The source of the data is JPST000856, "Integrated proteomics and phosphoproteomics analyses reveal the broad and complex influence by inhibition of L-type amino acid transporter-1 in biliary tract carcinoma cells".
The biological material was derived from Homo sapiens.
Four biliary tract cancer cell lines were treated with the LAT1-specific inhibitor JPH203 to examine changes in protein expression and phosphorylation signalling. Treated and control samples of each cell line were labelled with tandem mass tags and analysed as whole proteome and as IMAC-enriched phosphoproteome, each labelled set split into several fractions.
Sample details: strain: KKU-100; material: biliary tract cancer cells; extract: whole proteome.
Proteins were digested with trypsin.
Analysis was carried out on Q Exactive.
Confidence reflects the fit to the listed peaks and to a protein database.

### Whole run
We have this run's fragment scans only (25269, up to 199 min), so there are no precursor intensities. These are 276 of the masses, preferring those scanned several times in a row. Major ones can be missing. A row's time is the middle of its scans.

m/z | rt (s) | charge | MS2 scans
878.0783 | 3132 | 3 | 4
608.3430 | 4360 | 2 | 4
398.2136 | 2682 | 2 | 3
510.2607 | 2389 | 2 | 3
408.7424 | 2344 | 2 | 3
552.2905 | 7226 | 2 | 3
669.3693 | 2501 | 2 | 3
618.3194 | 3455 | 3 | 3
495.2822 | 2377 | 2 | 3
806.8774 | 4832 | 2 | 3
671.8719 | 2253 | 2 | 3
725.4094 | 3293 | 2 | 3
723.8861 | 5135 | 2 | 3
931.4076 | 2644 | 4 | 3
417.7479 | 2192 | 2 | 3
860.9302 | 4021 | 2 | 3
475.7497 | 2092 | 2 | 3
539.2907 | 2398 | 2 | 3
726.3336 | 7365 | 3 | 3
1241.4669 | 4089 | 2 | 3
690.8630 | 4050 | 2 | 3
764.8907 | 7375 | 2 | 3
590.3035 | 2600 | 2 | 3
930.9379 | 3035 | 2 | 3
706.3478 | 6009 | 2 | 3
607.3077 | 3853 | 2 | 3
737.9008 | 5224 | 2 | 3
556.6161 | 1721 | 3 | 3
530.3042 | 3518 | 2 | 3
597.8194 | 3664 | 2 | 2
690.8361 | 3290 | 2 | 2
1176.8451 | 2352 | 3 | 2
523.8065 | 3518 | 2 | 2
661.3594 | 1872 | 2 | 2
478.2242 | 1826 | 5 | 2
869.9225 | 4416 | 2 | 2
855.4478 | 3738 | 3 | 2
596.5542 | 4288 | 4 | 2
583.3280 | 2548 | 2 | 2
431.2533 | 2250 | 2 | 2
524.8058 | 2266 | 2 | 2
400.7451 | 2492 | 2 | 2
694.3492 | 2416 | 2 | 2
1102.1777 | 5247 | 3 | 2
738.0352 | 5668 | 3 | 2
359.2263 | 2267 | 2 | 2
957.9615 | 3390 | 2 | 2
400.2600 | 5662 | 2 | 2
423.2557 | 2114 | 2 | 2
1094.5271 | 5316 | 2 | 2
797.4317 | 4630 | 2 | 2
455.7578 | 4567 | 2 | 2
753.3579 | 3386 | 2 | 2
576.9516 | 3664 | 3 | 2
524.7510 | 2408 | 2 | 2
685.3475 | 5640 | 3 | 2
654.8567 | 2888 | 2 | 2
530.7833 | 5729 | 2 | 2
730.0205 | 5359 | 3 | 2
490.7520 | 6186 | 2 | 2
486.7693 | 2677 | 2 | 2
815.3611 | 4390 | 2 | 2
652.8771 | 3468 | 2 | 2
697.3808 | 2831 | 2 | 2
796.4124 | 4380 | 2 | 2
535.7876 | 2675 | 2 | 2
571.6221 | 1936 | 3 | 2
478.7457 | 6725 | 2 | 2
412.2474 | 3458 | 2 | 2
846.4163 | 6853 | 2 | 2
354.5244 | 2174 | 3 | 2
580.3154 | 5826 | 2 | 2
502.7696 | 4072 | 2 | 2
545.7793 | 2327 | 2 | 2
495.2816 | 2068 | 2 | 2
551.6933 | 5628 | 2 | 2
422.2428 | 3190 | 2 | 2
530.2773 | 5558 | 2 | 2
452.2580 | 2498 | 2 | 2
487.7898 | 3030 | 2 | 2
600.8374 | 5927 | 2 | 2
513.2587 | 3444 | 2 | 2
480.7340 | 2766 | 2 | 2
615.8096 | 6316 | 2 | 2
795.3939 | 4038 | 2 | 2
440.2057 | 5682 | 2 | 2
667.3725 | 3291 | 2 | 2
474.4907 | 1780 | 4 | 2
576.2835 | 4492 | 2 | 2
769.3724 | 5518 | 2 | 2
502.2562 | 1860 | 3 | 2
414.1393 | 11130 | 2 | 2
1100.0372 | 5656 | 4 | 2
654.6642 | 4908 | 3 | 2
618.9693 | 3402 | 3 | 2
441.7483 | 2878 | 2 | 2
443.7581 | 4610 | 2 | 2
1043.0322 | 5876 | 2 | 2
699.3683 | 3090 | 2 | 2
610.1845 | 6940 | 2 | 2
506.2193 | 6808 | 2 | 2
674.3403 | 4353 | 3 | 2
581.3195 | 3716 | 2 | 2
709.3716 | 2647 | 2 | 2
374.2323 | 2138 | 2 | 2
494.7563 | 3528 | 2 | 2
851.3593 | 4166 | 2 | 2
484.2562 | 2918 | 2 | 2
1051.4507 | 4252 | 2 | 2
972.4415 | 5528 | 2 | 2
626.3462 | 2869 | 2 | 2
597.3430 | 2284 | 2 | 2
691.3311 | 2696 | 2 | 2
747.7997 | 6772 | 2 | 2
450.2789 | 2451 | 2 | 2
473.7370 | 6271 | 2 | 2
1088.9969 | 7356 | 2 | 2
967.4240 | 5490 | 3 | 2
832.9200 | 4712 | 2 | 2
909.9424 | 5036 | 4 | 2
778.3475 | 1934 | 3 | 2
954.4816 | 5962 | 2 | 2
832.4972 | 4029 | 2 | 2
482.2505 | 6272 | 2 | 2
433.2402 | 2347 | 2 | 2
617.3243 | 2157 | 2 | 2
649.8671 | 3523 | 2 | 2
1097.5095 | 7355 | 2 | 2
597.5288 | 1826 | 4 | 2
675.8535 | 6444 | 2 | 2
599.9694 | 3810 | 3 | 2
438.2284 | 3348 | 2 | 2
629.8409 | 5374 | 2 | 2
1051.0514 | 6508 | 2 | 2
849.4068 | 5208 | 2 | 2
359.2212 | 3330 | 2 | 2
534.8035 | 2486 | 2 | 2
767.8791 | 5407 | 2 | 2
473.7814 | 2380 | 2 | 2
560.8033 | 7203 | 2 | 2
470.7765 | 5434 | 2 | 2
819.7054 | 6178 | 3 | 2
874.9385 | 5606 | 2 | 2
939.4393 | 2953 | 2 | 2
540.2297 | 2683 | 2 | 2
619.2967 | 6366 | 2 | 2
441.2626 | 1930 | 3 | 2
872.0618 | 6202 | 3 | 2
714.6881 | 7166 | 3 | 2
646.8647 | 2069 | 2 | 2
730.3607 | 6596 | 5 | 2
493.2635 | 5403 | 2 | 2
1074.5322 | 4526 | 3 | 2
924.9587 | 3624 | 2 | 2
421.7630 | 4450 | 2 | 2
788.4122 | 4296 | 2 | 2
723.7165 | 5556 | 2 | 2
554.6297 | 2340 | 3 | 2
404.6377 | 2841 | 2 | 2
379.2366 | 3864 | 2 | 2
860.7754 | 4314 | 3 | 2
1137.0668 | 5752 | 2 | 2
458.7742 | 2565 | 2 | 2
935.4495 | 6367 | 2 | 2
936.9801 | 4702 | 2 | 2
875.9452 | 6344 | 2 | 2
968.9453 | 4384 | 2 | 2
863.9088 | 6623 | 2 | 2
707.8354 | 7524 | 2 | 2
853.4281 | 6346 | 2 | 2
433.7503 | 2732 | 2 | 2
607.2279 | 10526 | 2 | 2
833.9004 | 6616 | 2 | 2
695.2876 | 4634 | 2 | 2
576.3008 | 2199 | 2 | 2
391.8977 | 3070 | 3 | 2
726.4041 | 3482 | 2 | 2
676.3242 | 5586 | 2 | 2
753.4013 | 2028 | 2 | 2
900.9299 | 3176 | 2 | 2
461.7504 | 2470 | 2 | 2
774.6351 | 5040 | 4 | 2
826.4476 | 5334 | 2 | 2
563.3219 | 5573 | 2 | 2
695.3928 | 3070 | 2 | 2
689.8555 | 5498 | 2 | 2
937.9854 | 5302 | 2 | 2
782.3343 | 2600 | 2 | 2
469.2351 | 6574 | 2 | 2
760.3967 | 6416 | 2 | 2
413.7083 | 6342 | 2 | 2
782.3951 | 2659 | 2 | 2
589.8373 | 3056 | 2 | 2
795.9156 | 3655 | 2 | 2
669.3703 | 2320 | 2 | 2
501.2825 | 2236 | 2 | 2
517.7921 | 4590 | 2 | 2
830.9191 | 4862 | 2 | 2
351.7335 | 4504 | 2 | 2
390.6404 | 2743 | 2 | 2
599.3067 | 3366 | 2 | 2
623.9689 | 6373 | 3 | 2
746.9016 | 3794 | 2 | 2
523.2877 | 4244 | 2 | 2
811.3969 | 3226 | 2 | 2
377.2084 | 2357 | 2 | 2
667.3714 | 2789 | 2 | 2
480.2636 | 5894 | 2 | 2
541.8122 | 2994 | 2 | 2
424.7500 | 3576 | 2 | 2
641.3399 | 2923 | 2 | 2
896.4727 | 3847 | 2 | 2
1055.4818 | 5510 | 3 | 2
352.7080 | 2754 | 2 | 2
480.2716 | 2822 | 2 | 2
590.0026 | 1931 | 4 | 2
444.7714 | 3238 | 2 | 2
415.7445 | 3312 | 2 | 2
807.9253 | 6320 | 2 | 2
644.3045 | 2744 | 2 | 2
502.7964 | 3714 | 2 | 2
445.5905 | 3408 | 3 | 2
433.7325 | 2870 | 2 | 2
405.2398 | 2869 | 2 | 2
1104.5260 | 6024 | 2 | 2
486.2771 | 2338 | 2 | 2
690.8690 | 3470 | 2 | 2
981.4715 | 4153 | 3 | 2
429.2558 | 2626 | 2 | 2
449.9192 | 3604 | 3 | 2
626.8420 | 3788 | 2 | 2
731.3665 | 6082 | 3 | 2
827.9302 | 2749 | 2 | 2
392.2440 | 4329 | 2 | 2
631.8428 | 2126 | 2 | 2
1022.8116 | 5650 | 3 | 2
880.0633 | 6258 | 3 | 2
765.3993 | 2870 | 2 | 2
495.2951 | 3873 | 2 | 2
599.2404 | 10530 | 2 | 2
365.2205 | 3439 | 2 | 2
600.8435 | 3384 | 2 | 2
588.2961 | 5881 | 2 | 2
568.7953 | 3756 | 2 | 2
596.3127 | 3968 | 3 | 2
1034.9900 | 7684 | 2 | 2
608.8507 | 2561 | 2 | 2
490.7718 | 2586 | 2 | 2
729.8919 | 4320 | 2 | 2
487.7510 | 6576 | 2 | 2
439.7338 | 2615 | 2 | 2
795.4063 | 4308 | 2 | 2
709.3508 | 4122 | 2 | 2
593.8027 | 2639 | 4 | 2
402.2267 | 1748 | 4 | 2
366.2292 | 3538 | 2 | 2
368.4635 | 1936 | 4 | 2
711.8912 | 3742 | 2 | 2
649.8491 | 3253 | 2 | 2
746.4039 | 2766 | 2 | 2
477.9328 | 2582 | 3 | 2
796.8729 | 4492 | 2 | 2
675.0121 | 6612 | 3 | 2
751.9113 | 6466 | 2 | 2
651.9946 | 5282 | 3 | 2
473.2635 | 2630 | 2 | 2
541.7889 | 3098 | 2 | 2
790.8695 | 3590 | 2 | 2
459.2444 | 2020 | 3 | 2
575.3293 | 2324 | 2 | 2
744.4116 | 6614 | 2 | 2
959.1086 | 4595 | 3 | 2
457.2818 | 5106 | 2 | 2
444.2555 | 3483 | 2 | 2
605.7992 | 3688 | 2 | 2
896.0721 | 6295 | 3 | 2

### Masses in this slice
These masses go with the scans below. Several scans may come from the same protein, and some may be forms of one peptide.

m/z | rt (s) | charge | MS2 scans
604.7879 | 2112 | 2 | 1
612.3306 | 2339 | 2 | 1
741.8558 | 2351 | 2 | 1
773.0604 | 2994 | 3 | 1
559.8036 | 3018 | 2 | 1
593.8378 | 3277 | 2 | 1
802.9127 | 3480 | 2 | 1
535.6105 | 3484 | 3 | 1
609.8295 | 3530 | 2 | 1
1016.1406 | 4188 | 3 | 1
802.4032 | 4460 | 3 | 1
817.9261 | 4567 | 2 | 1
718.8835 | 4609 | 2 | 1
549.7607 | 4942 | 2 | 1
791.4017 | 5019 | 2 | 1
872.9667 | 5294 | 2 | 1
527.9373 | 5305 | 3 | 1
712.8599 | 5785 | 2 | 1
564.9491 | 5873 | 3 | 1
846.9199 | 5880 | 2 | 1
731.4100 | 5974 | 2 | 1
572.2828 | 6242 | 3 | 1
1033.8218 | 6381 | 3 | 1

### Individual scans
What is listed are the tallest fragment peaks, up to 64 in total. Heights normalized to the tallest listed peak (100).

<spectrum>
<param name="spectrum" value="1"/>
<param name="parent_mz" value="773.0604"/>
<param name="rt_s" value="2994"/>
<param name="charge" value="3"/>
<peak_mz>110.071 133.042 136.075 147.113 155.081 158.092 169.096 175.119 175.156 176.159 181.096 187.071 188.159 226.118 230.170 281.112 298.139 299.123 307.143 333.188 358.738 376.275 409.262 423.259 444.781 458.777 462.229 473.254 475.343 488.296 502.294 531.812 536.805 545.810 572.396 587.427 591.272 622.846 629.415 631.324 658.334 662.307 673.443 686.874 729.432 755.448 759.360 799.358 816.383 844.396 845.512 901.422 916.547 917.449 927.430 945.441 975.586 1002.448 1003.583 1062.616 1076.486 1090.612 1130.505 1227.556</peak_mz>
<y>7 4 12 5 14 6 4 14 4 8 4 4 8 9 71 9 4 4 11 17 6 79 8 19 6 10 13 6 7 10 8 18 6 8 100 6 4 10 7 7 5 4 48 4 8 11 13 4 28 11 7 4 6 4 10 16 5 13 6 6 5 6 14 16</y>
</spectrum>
Explained peaks: 158.092 = y_1-17, 175.119 = y_1, 226.118 = internal PGA, 230.170 = tag ion, 298.139 = internal PAE, 333.188 = y_3, 358.738 = b_2^2+, 423.259 = b_3^2+, 458.777 = b_4^2+, 462.229 = y_4, 502.294 = b_5^2+, 536.805 = b_6-18^2+, 545.810 = b_6^2+, 587.427 = b_1, 591.272 = y_5, 622.846 = b_8^2+, 662.307 = y_6, 686.874 = b_10^2+, 759.360 = y_7, 799.358 = y_8-17, 816.383 = y_8, 845.512 = b_3, 916.547 = b_4, 975.586 = a_5, 1002.448 = y_10, 1003.583 = b_5, 1062.616 = a_6, 1090.612 = b_6, 1130.505 = y_12, 1227.556 = y_13
Candidates, best first:
  [TMT6plex]-K[TMT6plex]EEASSPGAGEGPAEEGTR - very strong, 99%
From: Protein FAM83H (FAM83H, Q6ZRV2)

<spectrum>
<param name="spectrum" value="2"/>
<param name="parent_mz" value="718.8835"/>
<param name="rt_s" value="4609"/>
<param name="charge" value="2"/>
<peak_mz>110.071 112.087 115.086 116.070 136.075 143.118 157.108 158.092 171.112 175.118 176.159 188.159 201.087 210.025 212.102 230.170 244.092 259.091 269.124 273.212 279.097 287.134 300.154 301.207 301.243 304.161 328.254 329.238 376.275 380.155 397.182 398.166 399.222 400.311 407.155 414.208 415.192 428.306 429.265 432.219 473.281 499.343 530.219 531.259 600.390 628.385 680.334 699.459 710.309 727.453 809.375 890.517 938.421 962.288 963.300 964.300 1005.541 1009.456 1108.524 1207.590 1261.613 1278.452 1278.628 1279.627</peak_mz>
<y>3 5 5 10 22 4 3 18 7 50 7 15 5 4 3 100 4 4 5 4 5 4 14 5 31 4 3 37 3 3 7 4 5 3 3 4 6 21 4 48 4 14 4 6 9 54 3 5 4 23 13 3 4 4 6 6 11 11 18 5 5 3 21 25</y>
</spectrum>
Explained peaks: 112.087 = imm(R-17), 136.075 = imm(Y), 143.118 = internal VA-28, 157.108 = y_1-18, 158.092 = y_1-17, 171.112 = internal VA, 175.118 = y_1, 201.087 = internal AE, 230.170 = tag ion, 244.092 = internal DQ, 279.097 = internal YD, 287.134 = y_2-17, 300.154 = internal VAE, 301.243 = a_1, 304.161 = y_2, 329.238 = b_1, 399.222 = internal VAEV, 400.311 = a_2, 407.155 = internal YDQ, 414.208 = y_3-18, 415.192 = y_3-17, 428.306 = b_2, 432.219 = y_3, 499.343 = b_3, 530.219 = y_4-17, 600.390 = a_4, 628.385 = b_4, 699.459 = a_5, 710.309 = y_5, 727.453 = b_5, 809.375 = y_6, 890.517 = b_6, 938.421 = y_7, 1005.541 = b_7, 1009.456 = y_8, 1108.524 = y_9
Candidates, best first:
  [TMT6plex]-VVAEVYDQER - very strong, 99%
From: Poly(U)-binding-splicing factor PUF60 (PUF60, Q9UHX1)

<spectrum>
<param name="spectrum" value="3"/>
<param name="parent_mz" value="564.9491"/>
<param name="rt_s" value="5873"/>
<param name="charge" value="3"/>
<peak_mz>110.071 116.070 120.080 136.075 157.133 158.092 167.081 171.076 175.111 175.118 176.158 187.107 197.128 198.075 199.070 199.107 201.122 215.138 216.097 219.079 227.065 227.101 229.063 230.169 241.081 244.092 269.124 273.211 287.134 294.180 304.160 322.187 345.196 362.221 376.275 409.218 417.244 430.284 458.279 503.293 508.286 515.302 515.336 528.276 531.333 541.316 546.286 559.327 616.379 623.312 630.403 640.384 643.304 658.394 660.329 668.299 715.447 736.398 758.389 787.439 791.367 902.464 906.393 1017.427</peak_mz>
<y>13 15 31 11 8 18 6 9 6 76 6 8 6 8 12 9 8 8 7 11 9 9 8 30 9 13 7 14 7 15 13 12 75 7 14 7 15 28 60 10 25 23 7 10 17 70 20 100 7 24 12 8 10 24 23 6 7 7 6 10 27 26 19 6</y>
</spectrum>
Explained peaks: 158.092 = y_1-17, 175.118 = y_1, 197.128 = internal IT-18, 201.122 = internal TV, 215.138 = internal IT, 216.097 = internal NE-28, 230.169 = tag ion, 244.092 = internal NE, 287.134 = y_2-17, 304.160 = y_2, 345.196 = b_1, 417.244 = y_3, 430.284 = a_2, 458.279 = b_2, 528.276 = y_4-18, 531.333 = a_3, 541.316 = b_3-18, 546.286 = y_4, 559.327 = b_3, 630.403 = a_4, 640.384 = b_4-18, 643.304 = y_5-17, 658.394 = b_4, 660.329 = y_5, 787.439 = b_5, 791.367 = y_6, 902.464 = b_6, 906.393 = y_7, 1017.427 = y_8-18
Candidates, best first:
  [TMT6plex]-DITVEDMNELER - very strong, 99%
From: Cyclin-Y (CCNY, Q8ND76)

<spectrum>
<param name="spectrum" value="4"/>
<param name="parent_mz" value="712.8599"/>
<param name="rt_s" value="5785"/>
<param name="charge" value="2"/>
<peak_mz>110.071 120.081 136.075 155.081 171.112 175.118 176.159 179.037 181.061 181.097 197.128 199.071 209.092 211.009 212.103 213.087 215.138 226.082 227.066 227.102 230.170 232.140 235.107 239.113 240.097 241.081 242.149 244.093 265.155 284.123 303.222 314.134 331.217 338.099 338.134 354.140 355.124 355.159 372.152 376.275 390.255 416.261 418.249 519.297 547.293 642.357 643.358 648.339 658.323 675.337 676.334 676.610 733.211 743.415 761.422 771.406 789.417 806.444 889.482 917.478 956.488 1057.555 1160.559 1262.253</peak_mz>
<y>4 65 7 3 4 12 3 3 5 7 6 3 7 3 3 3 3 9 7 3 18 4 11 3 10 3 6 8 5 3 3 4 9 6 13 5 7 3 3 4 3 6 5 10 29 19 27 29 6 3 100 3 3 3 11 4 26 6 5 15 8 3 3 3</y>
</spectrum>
Explained peaks: 120.081 = imm(F), 230.170 = tag ion, 242.149 = internal LQ, 244.093 = internal QD, 265.155 = y_2, 303.222 = a_1, 331.217 = b_1, 372.152 = internal QQD, 390.255 = a_2, 418.249 = b_2, 519.297 = a_3, 547.293 = b_3, 648.339 = a_4, 658.323 = b_4-18, 676.334 = b_4, 761.422 = a_5, 771.406 = b_5-18, 789.417 = b_5, 889.482 = a_6, 917.478 = b_6, 1160.559 = b_8
Candidates, best first:
  [TMT6plex]-TSEELQQDFV - very strong, 99%
From: Interferon alpha/beta receptor 1 (IFNAR1, P17181)

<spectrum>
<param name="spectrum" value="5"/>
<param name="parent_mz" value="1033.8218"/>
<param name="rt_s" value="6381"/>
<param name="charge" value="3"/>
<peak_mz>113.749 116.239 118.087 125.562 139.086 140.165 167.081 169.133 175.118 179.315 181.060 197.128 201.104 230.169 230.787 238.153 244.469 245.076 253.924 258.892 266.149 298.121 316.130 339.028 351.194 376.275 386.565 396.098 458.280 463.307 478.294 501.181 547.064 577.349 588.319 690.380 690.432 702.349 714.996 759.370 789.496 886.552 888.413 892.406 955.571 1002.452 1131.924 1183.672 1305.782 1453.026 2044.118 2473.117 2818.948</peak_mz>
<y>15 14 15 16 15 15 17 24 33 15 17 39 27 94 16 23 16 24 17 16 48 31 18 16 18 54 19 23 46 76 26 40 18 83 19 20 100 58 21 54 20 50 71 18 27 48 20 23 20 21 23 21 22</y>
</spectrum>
Explained peaks: 169.133 = internal PV-28, 197.128 = internal PV, 230.169 = tag ion, 245.076 = internal DE, 376.275 = y_1, 396.098 = internal PMS[Phospho], 458.280 = b_2, 463.307 = y_2, 478.294 = y_7-98^2+, 577.349 = y_3, 690.432 = y_4, 702.349 = b_4, 759.370 = b_5, 789.496 = y_5, 886.552 = y_6, 888.413 = b_6, 955.571 = y_7-98, 1002.452 = b_7, 1183.672 = y_9-98
Candidates, best first:
  [TMT6plex]-IDEDGENTQIEDTEPMS[Phospho]PVLNSK[TMT6plex] - very strong, 99%
From: TP53-binding protein 1 (TP53BP1, Q12888)

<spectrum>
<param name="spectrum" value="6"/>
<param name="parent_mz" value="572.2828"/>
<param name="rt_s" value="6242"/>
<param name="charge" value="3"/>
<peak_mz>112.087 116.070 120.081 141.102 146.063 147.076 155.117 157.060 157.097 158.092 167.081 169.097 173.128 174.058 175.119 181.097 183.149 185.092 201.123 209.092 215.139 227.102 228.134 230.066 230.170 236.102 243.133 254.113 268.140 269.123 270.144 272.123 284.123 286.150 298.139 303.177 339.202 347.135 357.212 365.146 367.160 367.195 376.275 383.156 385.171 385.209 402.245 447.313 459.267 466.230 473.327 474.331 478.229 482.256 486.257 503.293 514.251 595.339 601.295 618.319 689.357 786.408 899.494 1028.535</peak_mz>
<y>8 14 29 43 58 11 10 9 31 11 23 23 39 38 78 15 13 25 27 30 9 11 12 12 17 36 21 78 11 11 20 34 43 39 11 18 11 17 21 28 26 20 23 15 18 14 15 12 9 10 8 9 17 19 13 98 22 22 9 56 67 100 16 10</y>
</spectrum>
Explained peaks: 112.087 = imm(R-17), 146.063 = a_1, 158.092 = y_1-17, 174.058 = b_1, 175.119 = y_1, 254.113 = internal PSS-18, 272.123 = internal PSS, 284.123 = internal PAD, 286.150 = y_2-17, 303.177 = y_2, 385.171 = internal PADT, 385.209 = internal PSSL, 402.245 = y_3, 503.293 = y_4, 514.251 = internal PSSLE, 601.295 = y_5-17, 618.319 = y_5, 689.357 = y_6, 786.408 = y_7, 899.494 = y_8, 1028.535 = y_9
Candidates, best first:
  [Acetyl]-MEPSSLELPADTVQR - very strong, 99%
From: Kynureninase (KYNU, Q16719)

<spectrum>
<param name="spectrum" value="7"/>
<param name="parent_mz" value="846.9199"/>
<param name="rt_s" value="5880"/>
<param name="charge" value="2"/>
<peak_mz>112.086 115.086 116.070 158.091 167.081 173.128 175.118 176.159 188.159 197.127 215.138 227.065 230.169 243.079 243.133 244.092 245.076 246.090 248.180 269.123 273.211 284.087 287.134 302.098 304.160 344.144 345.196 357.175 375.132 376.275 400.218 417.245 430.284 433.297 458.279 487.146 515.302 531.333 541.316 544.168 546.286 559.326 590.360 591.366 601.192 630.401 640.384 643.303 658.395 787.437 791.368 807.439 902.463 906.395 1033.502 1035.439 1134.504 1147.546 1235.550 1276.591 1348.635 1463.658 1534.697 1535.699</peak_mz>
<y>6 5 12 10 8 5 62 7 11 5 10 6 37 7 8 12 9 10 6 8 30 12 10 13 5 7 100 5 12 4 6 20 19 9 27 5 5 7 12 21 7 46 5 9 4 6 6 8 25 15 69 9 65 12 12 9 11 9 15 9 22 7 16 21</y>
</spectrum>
Same neutral mass as scan 3, at another charge and at about the same time. Recurring here: that scan's b_5, b_6, y_1, y_2, y_3, y_4, y_6 and y_7.
Explained peaks: 112.086 = imm(R-17), 158.091 = y_1-17, 175.118 = y_1, 197.127 = internal IT-18, 215.138 = internal IT, 227.065 = internal ED-18, 230.169 = tag ion, 243.133 = internal EL, 244.092 = internal NE, 245.076 = internal ED, 246.090 = internal MN, 287.134 = y_2-17, 304.160 = y_2, 344.144 = internal VED, 345.196 = b_1, 357.175 = internal NEL, 375.132 = internal MNE, 400.218 = y_3-17, 417.245 = y_3, 430.284 = a_2, 458.279 = b_2, 531.333 = a_3, 541.316 = b_3-18, 546.286 = y_4, 559.326 = b_3, 630.401 = a_4, 640.384 = b_4-18, 643.303 = y_5-17, 658.395 = b_4, 787.437 = b_5, 791.368 = y_6, 902.463 = b_6, 906.395 = y_7, 1033.502 = b_7, 1035.439 = y_8, 1134.504 = y_9, 1147.546 = b_8, 1235.550 = y_10, 1276.591 = b_9, 1348.635 = y_11
Candidates, best first:
  [TMT6plex]-DITVEDMNELER - very strong, 99%
From: Cyclin-Y (CCNY, Q8ND76)

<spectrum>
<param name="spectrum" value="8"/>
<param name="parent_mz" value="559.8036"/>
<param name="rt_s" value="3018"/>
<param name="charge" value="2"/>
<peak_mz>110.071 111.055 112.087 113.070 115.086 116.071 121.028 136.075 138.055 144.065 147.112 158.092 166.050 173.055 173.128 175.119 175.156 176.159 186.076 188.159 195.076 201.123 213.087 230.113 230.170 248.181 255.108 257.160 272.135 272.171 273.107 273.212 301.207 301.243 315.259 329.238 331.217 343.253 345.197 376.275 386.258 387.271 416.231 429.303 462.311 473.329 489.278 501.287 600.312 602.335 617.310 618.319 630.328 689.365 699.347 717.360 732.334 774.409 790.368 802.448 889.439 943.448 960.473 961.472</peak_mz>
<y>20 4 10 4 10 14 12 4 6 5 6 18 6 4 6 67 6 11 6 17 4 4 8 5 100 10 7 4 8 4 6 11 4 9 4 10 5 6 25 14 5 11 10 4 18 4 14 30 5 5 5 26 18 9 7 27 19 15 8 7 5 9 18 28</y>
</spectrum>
Explained peaks: 112.087 = imm(R-17), 158.092 = y_1-17, 175.119 = y_1, 230.170 = tag ion, 272.135 = y_2-17, 301.243 = a_1, 329.238 = b_1, 386.258 = b_2, 489.278 = y_4, 501.287 = b_3, 600.312 = y_5-18, 602.335 = a_4, 618.319 = y_5, 630.328 = b_4, 689.365 = a_5, 699.347 = b_5-18, 717.360 = b_5, 790.368 = y_7
Candidates, best first:
  [TMT6plex]-VGN[Deamidated]ESLNR - very strong, 99%
From: DNA-directed RNA polymerase I subunit RPA49 (POLR1E, Q9GZS1)

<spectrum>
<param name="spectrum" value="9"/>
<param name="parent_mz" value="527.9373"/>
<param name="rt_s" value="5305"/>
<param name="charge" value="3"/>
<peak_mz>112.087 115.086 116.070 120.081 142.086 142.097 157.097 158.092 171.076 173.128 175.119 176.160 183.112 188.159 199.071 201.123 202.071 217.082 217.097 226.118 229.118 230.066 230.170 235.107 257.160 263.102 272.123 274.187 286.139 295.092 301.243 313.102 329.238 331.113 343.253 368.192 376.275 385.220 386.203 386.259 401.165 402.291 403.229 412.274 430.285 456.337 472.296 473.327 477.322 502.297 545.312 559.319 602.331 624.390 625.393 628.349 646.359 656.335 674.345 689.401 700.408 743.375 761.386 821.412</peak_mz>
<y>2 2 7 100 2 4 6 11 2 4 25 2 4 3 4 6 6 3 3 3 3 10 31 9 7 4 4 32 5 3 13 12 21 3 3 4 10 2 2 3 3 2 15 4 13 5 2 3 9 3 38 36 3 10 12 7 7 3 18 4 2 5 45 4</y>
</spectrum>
Explained peaks: 112.087 = imm(R-17), 120.081 = imm(F), 157.097 = internal GV, 158.092 = y_1-17, 175.119 = y_1, 199.071 = internal TD-18, 201.123 = internal VE-28, 217.082 = internal TD, 229.118 = internal VE, 230.170 = tag ion, 235.107 = internal DF-28, 257.160 = y_2-17, 263.102 = internal DF, 272.123 = internal DGV, 274.187 = y_2, 286.139 = internal GVE, 301.243 = a_1, 329.238 = b_1, 385.220 = y_3-18, 386.203 = y_3-17, 401.165 = internal DGVE, 402.291 = a_2, 403.229 = y_3, 412.274 = b_2-18, 430.285 = b_2, 502.297 = y_4, 545.312 = b_3, 559.319 = y_5, 628.349 = b_4-18, 646.359 = b_4, 656.335 = y_6-18, 674.345 = y_6, 743.375 = b_5-18, 761.386 = b_5, 821.412 = y_7
Candidates, best first:
  [TMT6plex]-VTDTDFDGVEVR - very strong, 99%
From: Neutral cholesterol ester hydrolase 1 (NCEH1, Q6PIU2)

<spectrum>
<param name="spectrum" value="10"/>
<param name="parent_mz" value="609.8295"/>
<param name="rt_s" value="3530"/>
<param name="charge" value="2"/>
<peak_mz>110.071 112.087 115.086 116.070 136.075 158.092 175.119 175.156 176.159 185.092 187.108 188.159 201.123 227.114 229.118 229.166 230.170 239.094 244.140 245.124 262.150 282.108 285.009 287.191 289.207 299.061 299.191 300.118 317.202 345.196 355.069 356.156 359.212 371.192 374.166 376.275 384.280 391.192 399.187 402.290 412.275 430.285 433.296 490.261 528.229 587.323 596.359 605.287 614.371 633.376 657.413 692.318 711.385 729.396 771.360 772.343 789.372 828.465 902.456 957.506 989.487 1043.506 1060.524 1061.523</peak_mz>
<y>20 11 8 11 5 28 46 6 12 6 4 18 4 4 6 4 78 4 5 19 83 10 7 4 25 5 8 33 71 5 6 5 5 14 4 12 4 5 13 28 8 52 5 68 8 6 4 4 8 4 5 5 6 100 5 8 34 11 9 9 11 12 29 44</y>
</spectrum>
Explained peaks: 112.087 = imm(R-17), 158.092 = y_1-17, 175.119 = y_1, 185.092 = internal PS, 201.123 = internal VE-28, 229.118 = internal VE, 230.170 = tag ion, 244.140 = y_2-18, 245.124 = y_2-17, 262.150 = y_2, 282.108 = internal PSD-18, 289.207 = a_1, 300.118 = internal PSD, 317.202 = b_1, 374.166 = y_3-17, 391.192 = y_3, 399.187 = internal PSDV, 402.290 = a_2, 412.275 = b_2-18, 430.285 = b_2, 490.261 = y_4, 528.229 = internal PSDVE, 596.359 = b_4-18, 605.287 = y_5, 614.371 = b_4, 692.318 = y_6, 711.385 = b_5-18, 729.396 = b_5, 771.360 = y_7-18, 772.343 = y_7-17, 789.372 = y_7, 828.465 = b_6, 902.456 = y_8, 957.506 = b_7
Candidates, best first:
  [TMT6plex]-SLPSDVESR - very strong, 99%
From: DNA-directed RNA polymerase I subunit RPA49 (POLR1E, Q9GZS1)

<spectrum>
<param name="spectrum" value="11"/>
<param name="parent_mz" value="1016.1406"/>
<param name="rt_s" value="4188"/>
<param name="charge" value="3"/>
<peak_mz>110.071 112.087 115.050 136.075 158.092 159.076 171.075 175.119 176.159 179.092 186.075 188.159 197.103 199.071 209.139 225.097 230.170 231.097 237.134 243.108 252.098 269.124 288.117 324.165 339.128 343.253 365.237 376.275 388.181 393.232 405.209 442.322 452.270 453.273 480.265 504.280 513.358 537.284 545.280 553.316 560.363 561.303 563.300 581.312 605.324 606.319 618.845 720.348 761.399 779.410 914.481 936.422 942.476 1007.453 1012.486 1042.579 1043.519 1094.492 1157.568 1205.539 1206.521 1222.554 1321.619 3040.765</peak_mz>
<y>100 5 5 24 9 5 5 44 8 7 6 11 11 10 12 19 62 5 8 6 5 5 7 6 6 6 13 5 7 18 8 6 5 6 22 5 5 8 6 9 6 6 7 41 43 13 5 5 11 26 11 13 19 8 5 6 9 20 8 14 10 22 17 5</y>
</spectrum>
Explained peaks: 110.071 = imm(H), 112.087 = imm(R-17), 115.050 = internal GG, 136.075 = imm(Y), 158.092 = y_1-17, 159.076 = internal TG, 175.119 = y_1, 197.103 = internal SH-28, 209.139 = internal HV-28, 225.097 = internal SH, 230.170 = tag ion, 231.097 = internal TE, 237.134 = internal HV, 243.108 = internal GGQ, 288.117 = internal ASE, 324.165 = internal SHV, 365.237 = a_1, 388.181 = y_3-17, 393.232 = b_1, 405.209 = y_3, 452.270 = a_2, 480.265 = b_2, 504.280 = y_4, 553.316 = a_3, 563.300 = b_3-18, 581.312 = b_3, 605.324 = y_5, 720.348 = y_6, 761.399 = b_5-18, 779.410 = b_5, 914.481 = a_6, 936.422 = y_8, 942.476 = b_6, 1007.453 = y_9, 1043.519 = b_7, 1094.492 = y_10, 1157.568 = b_9, 1205.539 = y_11-17, 1222.554 = y_11, 1321.619 = y_12
Candidates, best first:
  [TMT6plex]-YSTPTYTGGQSESHVQSASEDTVTER - very strong, 99%
From: tRNA (guanine(27)-N(2))-dimethyltransferase (TRMT1L, Q7Z2T5)

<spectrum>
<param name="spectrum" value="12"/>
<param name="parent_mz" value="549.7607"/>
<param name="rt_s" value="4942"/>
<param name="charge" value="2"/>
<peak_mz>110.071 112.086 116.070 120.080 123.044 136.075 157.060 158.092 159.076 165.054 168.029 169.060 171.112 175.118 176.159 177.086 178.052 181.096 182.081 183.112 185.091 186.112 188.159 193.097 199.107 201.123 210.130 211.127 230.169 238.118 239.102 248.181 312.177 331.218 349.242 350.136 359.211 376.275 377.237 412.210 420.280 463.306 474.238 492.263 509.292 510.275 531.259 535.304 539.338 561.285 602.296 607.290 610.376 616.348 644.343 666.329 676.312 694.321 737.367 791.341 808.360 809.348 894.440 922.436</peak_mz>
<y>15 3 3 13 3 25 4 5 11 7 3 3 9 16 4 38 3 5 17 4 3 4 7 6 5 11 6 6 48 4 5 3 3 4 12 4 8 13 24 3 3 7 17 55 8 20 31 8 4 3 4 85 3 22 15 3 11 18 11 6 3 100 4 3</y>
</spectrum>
Explained peaks: 120.080 = imm(F), 159.076 = y_2-18, 177.086 = y_2, 183.112 = internal LS-18, 201.123 = internal LS, 230.169 = tag ion, 349.242 = a_1, 377.237 = b_1, 492.263 = b_2, 607.290 = b_3, 666.329 = a_4, 676.312 = b_4-18, 694.321 = b_4, 791.341 = b_5-18, 809.348 = b_5, 894.440 = a_6, 922.436 = b_6
Candidates, best first:
  [TMT6plex]-FDN[Deamidated]SDLSA - very strong, 99%
From: Poly(U)-binding-splicing factor PUF60 (PUF60, Q9UHX1)

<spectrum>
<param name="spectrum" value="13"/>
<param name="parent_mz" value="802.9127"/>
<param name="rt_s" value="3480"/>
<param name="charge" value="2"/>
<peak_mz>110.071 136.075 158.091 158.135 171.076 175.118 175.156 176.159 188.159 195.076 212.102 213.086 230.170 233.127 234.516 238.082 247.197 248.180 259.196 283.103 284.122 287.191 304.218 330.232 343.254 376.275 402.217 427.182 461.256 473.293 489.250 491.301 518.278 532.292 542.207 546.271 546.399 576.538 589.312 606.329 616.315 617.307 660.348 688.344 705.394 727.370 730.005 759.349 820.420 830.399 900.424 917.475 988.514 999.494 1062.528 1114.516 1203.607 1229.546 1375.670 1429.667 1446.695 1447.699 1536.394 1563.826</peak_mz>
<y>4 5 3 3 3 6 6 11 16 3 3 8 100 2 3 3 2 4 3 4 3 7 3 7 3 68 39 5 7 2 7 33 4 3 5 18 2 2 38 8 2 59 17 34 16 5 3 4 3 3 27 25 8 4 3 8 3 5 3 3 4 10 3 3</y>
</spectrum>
Explained peaks: 213.086 = internal PD, 230.170 = tag ion, 259.196 = a_1, 284.122 = internal APD, 287.191 = b_1, 376.275 = y_1, 402.217 = b_2, 427.182 = internal PDVD, 461.256 = a_3, 473.293 = y_2-18, 489.250 = b_3, 491.301 = y_2, 518.278 = a_4, 542.207 = internal PDVDD, 546.271 = b_4, 589.312 = a_5, 606.329 = y_3, 617.307 = b_5, 660.348 = a_6, 688.344 = b_6, 705.394 = y_4, 820.420 = y_5, 900.424 = b_8, 917.475 = y_6, 988.514 = y_7, 999.494 = b_9, 1114.516 = b_10, 1203.607 = y_10, 1229.546 = b_11
Candidates, best first:
  [TMT6plex]-GDSGAAPDVDDK[TMT6plex] - very strong, 99%
From: TP53-binding protein 1 (TP53BP1, Q12888)

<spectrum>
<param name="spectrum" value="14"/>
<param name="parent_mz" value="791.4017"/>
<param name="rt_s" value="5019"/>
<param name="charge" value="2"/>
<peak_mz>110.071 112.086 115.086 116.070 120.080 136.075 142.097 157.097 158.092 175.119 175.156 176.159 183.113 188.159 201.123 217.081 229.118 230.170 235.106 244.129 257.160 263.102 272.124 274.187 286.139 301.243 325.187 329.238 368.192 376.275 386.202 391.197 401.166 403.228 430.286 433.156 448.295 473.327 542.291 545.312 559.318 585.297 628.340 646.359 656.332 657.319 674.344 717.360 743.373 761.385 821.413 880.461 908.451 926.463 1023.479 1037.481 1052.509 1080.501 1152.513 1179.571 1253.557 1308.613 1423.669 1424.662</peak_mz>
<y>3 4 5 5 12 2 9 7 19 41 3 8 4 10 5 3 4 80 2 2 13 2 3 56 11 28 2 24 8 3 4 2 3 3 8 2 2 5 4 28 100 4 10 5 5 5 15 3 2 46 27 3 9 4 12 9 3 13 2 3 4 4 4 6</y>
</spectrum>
The same neutral mass as scan 9, in a different charge state, but 5 min earlier. Recurring here: that scan's b_4, b_5, y_1, y_2, y_3, y_5, y_6 and y_7.
Explained peaks: 112.086 = imm(R-17), 120.080 = imm(F), 157.097 = internal GV, 158.092 = y_1-17, 175.119 = y_1, 201.123 = internal VE-28, 217.081 = internal TD, 229.118 = internal VE, 230.170 = tag ion, 235.106 = internal DF-28, 257.160 = y_2-17, 263.102 = internal DF, 272.124 = internal DGV, 274.187 = y_2, 286.139 = internal GVE, 301.243 = a_1, 329.238 = b_1, 386.202 = y_3-17, 401.166 = internal DGVE, 403.228 = y_3, 430.286 = b_2, 433.156 = internal TDTD, 542.291 = y_5-17, 545.312 = b_3, 559.318 = y_5, 646.359 = b_4, 656.332 = y_6-18, 657.319 = y_6-17, 674.344 = y_6, 743.373 = b_5-18, 761.385 = b_5, 821.413 = y_7, 880.461 = a_6, 908.451 = b_6, 1023.479 = b_7, 1037.481 = y_9, 1052.509 = a_8, 1080.501 = b_8, 1152.513 = y_10, 1179.571 = b_9, 1253.557 = y_11, 1308.613 = b_10
Candidates, best first:
  [TMT6plex]-VTDTDFDGVEVR - very strong, 99%
From: Neutral cholesterol ester hydrolase 1 (NCEH1, Q6PIU2)

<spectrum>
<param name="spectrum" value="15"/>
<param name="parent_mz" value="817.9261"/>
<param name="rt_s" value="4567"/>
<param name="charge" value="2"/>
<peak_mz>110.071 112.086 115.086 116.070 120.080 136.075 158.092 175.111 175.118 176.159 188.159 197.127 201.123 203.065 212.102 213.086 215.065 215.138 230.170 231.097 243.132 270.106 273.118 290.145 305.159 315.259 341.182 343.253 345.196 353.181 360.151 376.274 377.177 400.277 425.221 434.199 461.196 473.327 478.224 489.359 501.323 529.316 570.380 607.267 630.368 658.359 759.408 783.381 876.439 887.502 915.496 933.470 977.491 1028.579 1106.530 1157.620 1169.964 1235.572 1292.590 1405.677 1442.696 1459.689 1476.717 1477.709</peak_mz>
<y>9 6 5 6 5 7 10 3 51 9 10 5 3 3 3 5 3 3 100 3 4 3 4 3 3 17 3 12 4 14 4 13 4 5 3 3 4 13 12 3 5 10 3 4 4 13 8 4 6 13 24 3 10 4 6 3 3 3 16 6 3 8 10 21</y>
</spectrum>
Explained peaks: 112.086 = imm(R-17), 158.092 = y_1-17, 175.118 = y_1, 203.065 = internal SD, 213.086 = internal ET-18, 215.138 = internal IE-28, 230.170 = tag ion, 231.097 = internal ET, 243.132 = internal IE, 273.118 = y_2-17, 290.145 = y_2, 315.259 = a_1, 343.253 = b_1, 360.151 = y_3-17, 377.177 = y_3, 400.277 = b_2, 461.196 = y_4-17, 478.224 = y_4, 501.323 = a_3, 529.316 = b_3, 607.267 = y_5, 630.368 = a_4, 658.359 = b_4, 759.408 = b_5, 876.439 = y_8, 887.502 = a_7, 915.496 = b_7, 977.491 = y_9, 1028.579 = b_8, 1106.530 = y_10, 1157.620 = b_9, 1235.572 = y_11, 1292.590 = y_12
Candidates, best first:
  [TMT6plex]-IGEETGVIETSDR - very strong, 99%
From: Protocadherin Fat 1 (FAT1, Q14517)

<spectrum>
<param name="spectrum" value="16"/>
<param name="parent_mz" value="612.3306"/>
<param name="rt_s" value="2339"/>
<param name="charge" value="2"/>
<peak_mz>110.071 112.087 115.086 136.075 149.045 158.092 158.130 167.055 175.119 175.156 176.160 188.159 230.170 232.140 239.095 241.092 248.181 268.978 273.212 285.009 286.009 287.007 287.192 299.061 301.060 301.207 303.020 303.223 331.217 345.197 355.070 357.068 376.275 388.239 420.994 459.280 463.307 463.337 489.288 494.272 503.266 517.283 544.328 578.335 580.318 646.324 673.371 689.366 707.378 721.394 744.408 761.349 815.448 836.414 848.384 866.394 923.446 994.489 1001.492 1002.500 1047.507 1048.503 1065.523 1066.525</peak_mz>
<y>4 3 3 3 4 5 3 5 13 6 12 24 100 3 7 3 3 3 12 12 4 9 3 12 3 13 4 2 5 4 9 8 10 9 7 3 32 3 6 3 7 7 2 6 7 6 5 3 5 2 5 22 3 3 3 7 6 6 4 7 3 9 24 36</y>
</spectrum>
Explained peaks: 230.170 = tag ion, 273.212 = a_1, 301.207 = b_1, 376.275 = y_1, 388.239 = b_2, 463.307 = y_2, 489.288 = a_3, 517.283 = b_3, 578.335 = y_3, 646.324 = b_4, 689.366 = y_4-18, 707.378 = y_4, 761.349 = b_5, 836.414 = y_5, 848.384 = b_6, 923.446 = y_6
Candidates, best first:
  [TMT6plex]-ASEEDSK[TMT6plex] - very strong, 99%
From: Mitogen-activated protein kinase kinase kinase 20 (MAP3K20, Q9NYL2)

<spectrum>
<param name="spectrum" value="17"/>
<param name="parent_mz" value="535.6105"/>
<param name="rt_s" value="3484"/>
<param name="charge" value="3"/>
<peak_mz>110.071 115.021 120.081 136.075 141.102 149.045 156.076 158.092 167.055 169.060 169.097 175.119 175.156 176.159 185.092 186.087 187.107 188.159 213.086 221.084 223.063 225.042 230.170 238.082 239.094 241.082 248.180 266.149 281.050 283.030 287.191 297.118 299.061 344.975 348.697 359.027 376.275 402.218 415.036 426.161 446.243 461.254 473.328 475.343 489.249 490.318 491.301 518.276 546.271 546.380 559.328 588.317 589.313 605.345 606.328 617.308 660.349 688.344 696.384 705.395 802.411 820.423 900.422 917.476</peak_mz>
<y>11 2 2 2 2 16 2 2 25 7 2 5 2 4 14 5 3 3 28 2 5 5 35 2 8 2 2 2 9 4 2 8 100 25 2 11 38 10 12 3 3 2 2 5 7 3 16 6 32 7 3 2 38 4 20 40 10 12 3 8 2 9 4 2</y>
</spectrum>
The same neutral mass as scan 13, in a different charge state and at about the same time. Recurring here: that scan's b_6, b_8, y_1, y_2, y_3, y_4, y_5 and y_6.
Explained peaks: 230.170 = tag ion, 287.191 = b_1, 376.275 = y_1, 402.218 = b_2, 461.254 = a_3, 489.249 = b_3, 491.301 = y_2, 518.276 = a_4, 546.271 = b_4, 588.317 = y_3-18, 589.313 = a_5, 606.328 = y_3, 617.308 = b_5, 660.349 = a_6, 688.344 = b_6, 705.395 = y_4, 802.411 = y_5-18, 820.423 = y_5, 900.422 = b_8, 917.476 = y_6
Candidates, best first:
  [TMT6plex]-GDSGAAPDVDDK[TMT6plex] - very strong, 99%
From: TP53-binding protein 1 (TP53BP1, Q12888)

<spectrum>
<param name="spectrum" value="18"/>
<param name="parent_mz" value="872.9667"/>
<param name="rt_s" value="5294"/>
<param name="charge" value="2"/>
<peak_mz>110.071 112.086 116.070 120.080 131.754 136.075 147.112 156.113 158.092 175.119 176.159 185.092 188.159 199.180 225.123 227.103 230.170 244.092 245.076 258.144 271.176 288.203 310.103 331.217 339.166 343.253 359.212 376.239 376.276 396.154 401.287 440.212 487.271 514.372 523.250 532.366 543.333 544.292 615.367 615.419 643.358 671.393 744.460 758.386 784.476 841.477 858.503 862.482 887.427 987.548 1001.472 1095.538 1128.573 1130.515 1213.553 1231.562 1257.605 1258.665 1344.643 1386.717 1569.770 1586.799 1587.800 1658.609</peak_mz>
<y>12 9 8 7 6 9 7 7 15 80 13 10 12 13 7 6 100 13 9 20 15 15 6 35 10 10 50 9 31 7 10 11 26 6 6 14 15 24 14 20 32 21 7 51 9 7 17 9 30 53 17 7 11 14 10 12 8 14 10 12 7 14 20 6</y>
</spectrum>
Explained peaks: 112.086 = imm(R-17), 158.092 = y_1-17, 175.119 = y_1, 230.170 = tag ion, 244.092 = internal EN, 245.076 = internal DE, 271.176 = y_2-17, 288.203 = y_2, 331.217 = a_1, 359.212 = b_1, 401.287 = y_3, 487.271 = b_2, 514.372 = y_4, 544.292 = b_3, 615.367 = a_4, 615.419 = y_5, 643.358 = b_4, 744.460 = y_6, 758.386 = b_5, 841.477 = y_7-17, 858.503 = y_7, 887.427 = b_6, 987.548 = y_8, 1001.472 = b_7, 1130.515 = b_8, 1213.553 = b_9-18, 1231.562 = b_9, 1258.665 = y_11, 1344.643 = b_10, 1386.717 = y_12
Candidates, best first:
  [TMT6plex]-EQGVDENETLLLR - very strong, 99%
From: Talin-2 (TLN2, Q9Y4G6)

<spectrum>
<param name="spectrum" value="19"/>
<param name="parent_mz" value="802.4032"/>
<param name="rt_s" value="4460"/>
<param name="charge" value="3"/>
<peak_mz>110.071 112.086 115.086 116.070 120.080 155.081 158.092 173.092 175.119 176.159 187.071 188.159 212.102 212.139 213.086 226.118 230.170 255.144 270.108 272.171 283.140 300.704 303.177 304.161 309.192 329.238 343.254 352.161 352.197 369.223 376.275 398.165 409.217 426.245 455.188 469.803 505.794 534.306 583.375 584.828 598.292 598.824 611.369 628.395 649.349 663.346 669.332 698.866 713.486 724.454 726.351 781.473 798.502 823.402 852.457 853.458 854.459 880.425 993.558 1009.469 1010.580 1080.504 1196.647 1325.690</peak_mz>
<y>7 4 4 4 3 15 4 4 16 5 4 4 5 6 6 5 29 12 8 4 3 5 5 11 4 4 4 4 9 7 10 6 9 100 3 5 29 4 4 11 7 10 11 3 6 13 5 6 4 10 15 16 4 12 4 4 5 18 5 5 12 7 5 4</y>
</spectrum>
Explained peaks: 112.086 = imm(R-17), 155.081 = internal GP, 158.092 = y_1-17, 175.119 = y_1, 187.071 = internal GE, 212.102 = internal GPG, 213.086 = internal PD, 226.118 = internal PGA, 230.170 = tag ion, 255.144 = y_2-17, 270.108 = internal GPD, 272.171 = y_2, 283.140 = internal GPGA, 343.254 = b_1, 352.197 = y_3-17, 369.223 = y_3, 398.165 = internal PGAGD, 409.217 = y_4-17, 426.245 = y_4, 455.188 = internal PGAGDG, 505.794 = b_7^2+, 534.306 = b_8^2+, 598.292 = y_6, 598.824 = b_9^2+, 611.369 = b_3-17, 628.395 = b_3, 663.346 = b_10^2+, 669.332 = y_7, 698.866 = b_11^2+, 724.454 = b_4-17, 726.351 = y_8, 781.473 = b_5-17, 798.502 = b_5, 823.402 = y_9, 880.425 = y_10, 993.558 = b_7-17, 1009.469 = y_11, 1010.580 = b_7, 1080.504 = y_12, 1196.647 = b_9, 1325.690 = b_10
Candidates, best first:
  [TMT6plex]-LRELGPDGEEAEGPGAGDGPPR - very strong, 99%
From: Negative elongation factor E (NELFE, P18615)

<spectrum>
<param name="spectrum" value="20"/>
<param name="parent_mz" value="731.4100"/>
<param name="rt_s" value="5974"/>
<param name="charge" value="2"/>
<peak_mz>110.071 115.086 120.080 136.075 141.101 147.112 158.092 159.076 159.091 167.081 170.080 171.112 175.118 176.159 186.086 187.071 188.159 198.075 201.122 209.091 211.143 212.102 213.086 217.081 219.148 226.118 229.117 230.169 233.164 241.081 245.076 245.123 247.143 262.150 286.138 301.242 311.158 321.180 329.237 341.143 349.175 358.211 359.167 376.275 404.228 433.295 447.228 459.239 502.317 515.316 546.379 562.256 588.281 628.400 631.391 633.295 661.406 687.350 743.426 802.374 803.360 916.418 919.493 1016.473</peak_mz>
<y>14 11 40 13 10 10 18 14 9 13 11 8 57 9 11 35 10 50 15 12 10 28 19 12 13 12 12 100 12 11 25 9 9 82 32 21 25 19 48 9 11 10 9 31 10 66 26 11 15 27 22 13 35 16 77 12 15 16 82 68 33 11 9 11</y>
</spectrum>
Explained peaks: no assignments
Candidates, best first: none found

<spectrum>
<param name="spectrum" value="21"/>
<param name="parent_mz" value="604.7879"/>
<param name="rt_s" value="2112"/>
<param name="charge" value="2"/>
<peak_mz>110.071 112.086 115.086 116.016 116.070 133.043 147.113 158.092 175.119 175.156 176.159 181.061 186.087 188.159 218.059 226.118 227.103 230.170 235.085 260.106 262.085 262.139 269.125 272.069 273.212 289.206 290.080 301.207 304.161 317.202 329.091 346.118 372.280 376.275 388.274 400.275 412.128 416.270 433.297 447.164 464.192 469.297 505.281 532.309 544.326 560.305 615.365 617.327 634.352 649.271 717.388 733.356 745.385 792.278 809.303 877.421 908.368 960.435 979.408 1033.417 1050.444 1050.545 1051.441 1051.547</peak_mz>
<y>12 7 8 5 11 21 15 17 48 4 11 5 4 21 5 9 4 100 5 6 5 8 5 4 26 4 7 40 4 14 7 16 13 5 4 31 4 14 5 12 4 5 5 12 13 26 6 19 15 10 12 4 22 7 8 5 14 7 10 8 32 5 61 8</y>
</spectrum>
Explained peaks: 112.086 = imm(R-17), 133.043 = imm(C(cam)), 158.092 = y_1-17, 175.119 = y_1, 230.170 = tag ion, 273.212 = a_1, 301.207 = b_1, 304.161 = y_2, 346.118 = internal C[Carbamidomethyl]GQ, 372.280 = a_2, 400.275 = b_2, 447.164 = y_3-17, 464.192 = y_3, 532.309 = a_3, 560.305 = b_3, 617.327 = b_4, 649.271 = y_5, 717.388 = a_5, 745.385 = b_5, 792.278 = y_6-17, 809.303 = y_6, 908.368 = y_7
Candidates, best first:
  [TMT6plex]-AVC[Carbamidomethyl]GQC[Carbamidomethyl]ER - very strong, 99%
From: Apoptosis regulatory protein Siva (SIVA1, O15304)

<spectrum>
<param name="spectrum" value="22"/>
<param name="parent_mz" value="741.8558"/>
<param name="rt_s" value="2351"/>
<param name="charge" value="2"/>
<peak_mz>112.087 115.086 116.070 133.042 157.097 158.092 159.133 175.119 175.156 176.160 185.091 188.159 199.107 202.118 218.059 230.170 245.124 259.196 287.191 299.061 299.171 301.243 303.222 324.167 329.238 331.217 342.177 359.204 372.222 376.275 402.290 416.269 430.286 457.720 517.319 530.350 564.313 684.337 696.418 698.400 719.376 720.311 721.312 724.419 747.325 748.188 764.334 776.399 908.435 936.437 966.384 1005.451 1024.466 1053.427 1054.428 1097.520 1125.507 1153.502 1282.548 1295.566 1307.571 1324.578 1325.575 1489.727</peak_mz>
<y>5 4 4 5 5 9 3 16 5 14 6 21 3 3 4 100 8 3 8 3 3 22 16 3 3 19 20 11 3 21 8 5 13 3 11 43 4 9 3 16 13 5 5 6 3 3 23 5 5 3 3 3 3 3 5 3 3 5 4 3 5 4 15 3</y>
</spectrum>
Explained peaks: 112.087 = imm(R-17), 133.042 = imm(C(cam)), 158.092 = y_1-17, 175.119 = y_1, 230.170 = tag ion, 245.124 = y_2-17, 303.222 = a_1, 331.217 = b_1, 342.177 = y_3-17, 359.204 = y_3, 402.290 = a_2, 430.286 = b_2, 517.319 = b_3, 719.376 = b_5, 764.334 = y_7, 776.399 = b_6, 908.435 = a_7, 936.437 = b_7, 1005.451 = b_8-18, 1053.427 = y_10
Candidates, best first:
  [TMT6plex]-TVSSDGC[Carbamidomethyl]STPSR - very strong, 99%
From: TP53-binding protein 1 (TP53BP1, Q12888)

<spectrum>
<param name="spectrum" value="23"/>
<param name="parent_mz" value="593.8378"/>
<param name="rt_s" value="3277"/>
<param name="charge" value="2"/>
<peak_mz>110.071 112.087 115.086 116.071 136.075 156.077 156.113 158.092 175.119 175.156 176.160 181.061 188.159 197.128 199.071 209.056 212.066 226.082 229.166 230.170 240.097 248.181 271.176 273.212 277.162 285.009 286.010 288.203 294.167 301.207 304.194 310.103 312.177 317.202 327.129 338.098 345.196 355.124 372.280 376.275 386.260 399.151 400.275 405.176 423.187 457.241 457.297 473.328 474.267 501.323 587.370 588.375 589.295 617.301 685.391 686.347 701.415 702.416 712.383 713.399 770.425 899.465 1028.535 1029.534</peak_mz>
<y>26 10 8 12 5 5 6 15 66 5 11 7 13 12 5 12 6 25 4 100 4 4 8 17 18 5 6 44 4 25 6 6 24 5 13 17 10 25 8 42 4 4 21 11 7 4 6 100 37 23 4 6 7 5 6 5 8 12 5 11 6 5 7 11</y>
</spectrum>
Explained peaks: 112.087 = imm(R-17), 158.092 = y_1-17, 175.119 = y_1, 230.170 = tag ion, 271.176 = y_2-17, 273.212 = a_1, 288.203 = y_2, 301.207 = b_1, 372.280 = a_2, 399.151 = internal PN[Deamidated]GE, 400.275 = b_2, 457.241 = y_4-17, 473.328 = a_3, 474.267 = y_4, 501.323 = b_3, 589.295 = y_5, 686.347 = y_6, 713.399 = b_5, 770.425 = b_6, 899.465 = b_7
Candidates, best first:
  [TMT6plex]-AVTPN[Deamidated]GEIR - very strong, 99%
From: Arf-GAP with Rho-GAP domain, ANK repeat and PH domain-containing protein 1 (ARAP1, Q96P48)

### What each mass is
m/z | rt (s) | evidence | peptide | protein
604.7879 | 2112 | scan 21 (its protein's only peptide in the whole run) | [TMT6plex]-AVC[Carbamidomethyl]GQC[Carbamidomethyl]ER | SIVA1 (rests on one peptide)
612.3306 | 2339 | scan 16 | [TMT6plex]-ASEEDSK[TMT6plex] | MAP3K20
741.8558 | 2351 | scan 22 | [TMT6plex]-TVSSDGC[Carbamidomethyl]STPSR | TP53BP1
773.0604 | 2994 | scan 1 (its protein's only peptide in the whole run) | [TMT6plex]-K[TMT6plex]EEASSPGAGEGPAEEGTR | FAM83H (rests on one peptide)
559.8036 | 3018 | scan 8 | [TMT6plex]-VGN[Deamidated]ESLNR | POLR1E
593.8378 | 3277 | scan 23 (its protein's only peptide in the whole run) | [TMT6plex]-AVTPN[Deamidated]GEIR | ARAP1 (rests on one peptide)
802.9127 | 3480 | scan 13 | [TMT6plex]-GDSGAAPDVDDK[TMT6plex] | TP53BP1
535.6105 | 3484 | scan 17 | [TMT6plex]-GDSGAAPDVDDK[TMT6plex] | TP53BP1
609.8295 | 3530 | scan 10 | [TMT6plex]-SLPSDVESR | POLR1E
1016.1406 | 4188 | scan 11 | [TMT6plex]-YSTPTYTGGQSESHVQSASEDTVTER | TRMT1L
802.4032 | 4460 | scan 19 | [TMT6plex]-LRELGPDGEEAEGPGAGDGPPR | NELFE
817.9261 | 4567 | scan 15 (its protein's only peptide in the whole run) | [TMT6plex]-IGEETGVIETSDR | FAT1 (rests on one peptide)
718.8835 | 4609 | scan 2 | [TMT6plex]-VVAEVYDQER | PUF60
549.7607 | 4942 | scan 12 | [TMT6plex]-FDN[Deamidated]SDLSA | PUF60
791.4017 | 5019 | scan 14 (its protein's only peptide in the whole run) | [TMT6plex]-VTDTDFDGVEVR | NCEH1 (rests on one peptide)
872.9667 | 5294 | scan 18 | [TMT6plex]-EQGVDENETLLLR | TLN2
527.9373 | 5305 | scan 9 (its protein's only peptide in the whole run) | [TMT6plex]-VTDTDFDGVEVR | NCEH1 (rests on one peptide)
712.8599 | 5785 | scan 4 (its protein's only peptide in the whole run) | [TMT6plex]-TSEELQQDFV | IFNAR1 (rests on one peptide)
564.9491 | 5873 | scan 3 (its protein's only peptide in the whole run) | [TMT6plex]-DITVEDMNELER | CCNY (rests on one peptide)
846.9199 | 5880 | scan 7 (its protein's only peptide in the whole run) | [TMT6plex]-DITVEDMNELER | CCNY (rests on one peptide)
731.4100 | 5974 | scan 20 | unknown | -
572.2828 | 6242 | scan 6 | [Acetyl]-MEPSSLELPADTVQR | KYNU
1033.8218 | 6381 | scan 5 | [TMT6plex]-IDEDGENTQIEDTEPMS[Phospho]PVLNSK[TMT6plex] | TP53BP1

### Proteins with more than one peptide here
- Scans 2 and 12: 2 peptides of Poly(U)-binding-splicing factor PUF60 (PUF60, Q9UHX1). These scans cover residues 542-559 of its 559 residues.
- Scans 5, 13, 17 and 22: 3 peptides of TP53-binding protein 1 (TP53BP1, Q12888). These scans cover residues 313-324, 536-558 and 973-984 of its 1972 residues.
- Scans 8 and 10: 2 peptides of DNA-directed RNA polymerase I subunit RPA49 (POLR1E, Q9GZS1). These scans cover residues 159-166 and 262-270 of its 419 residues.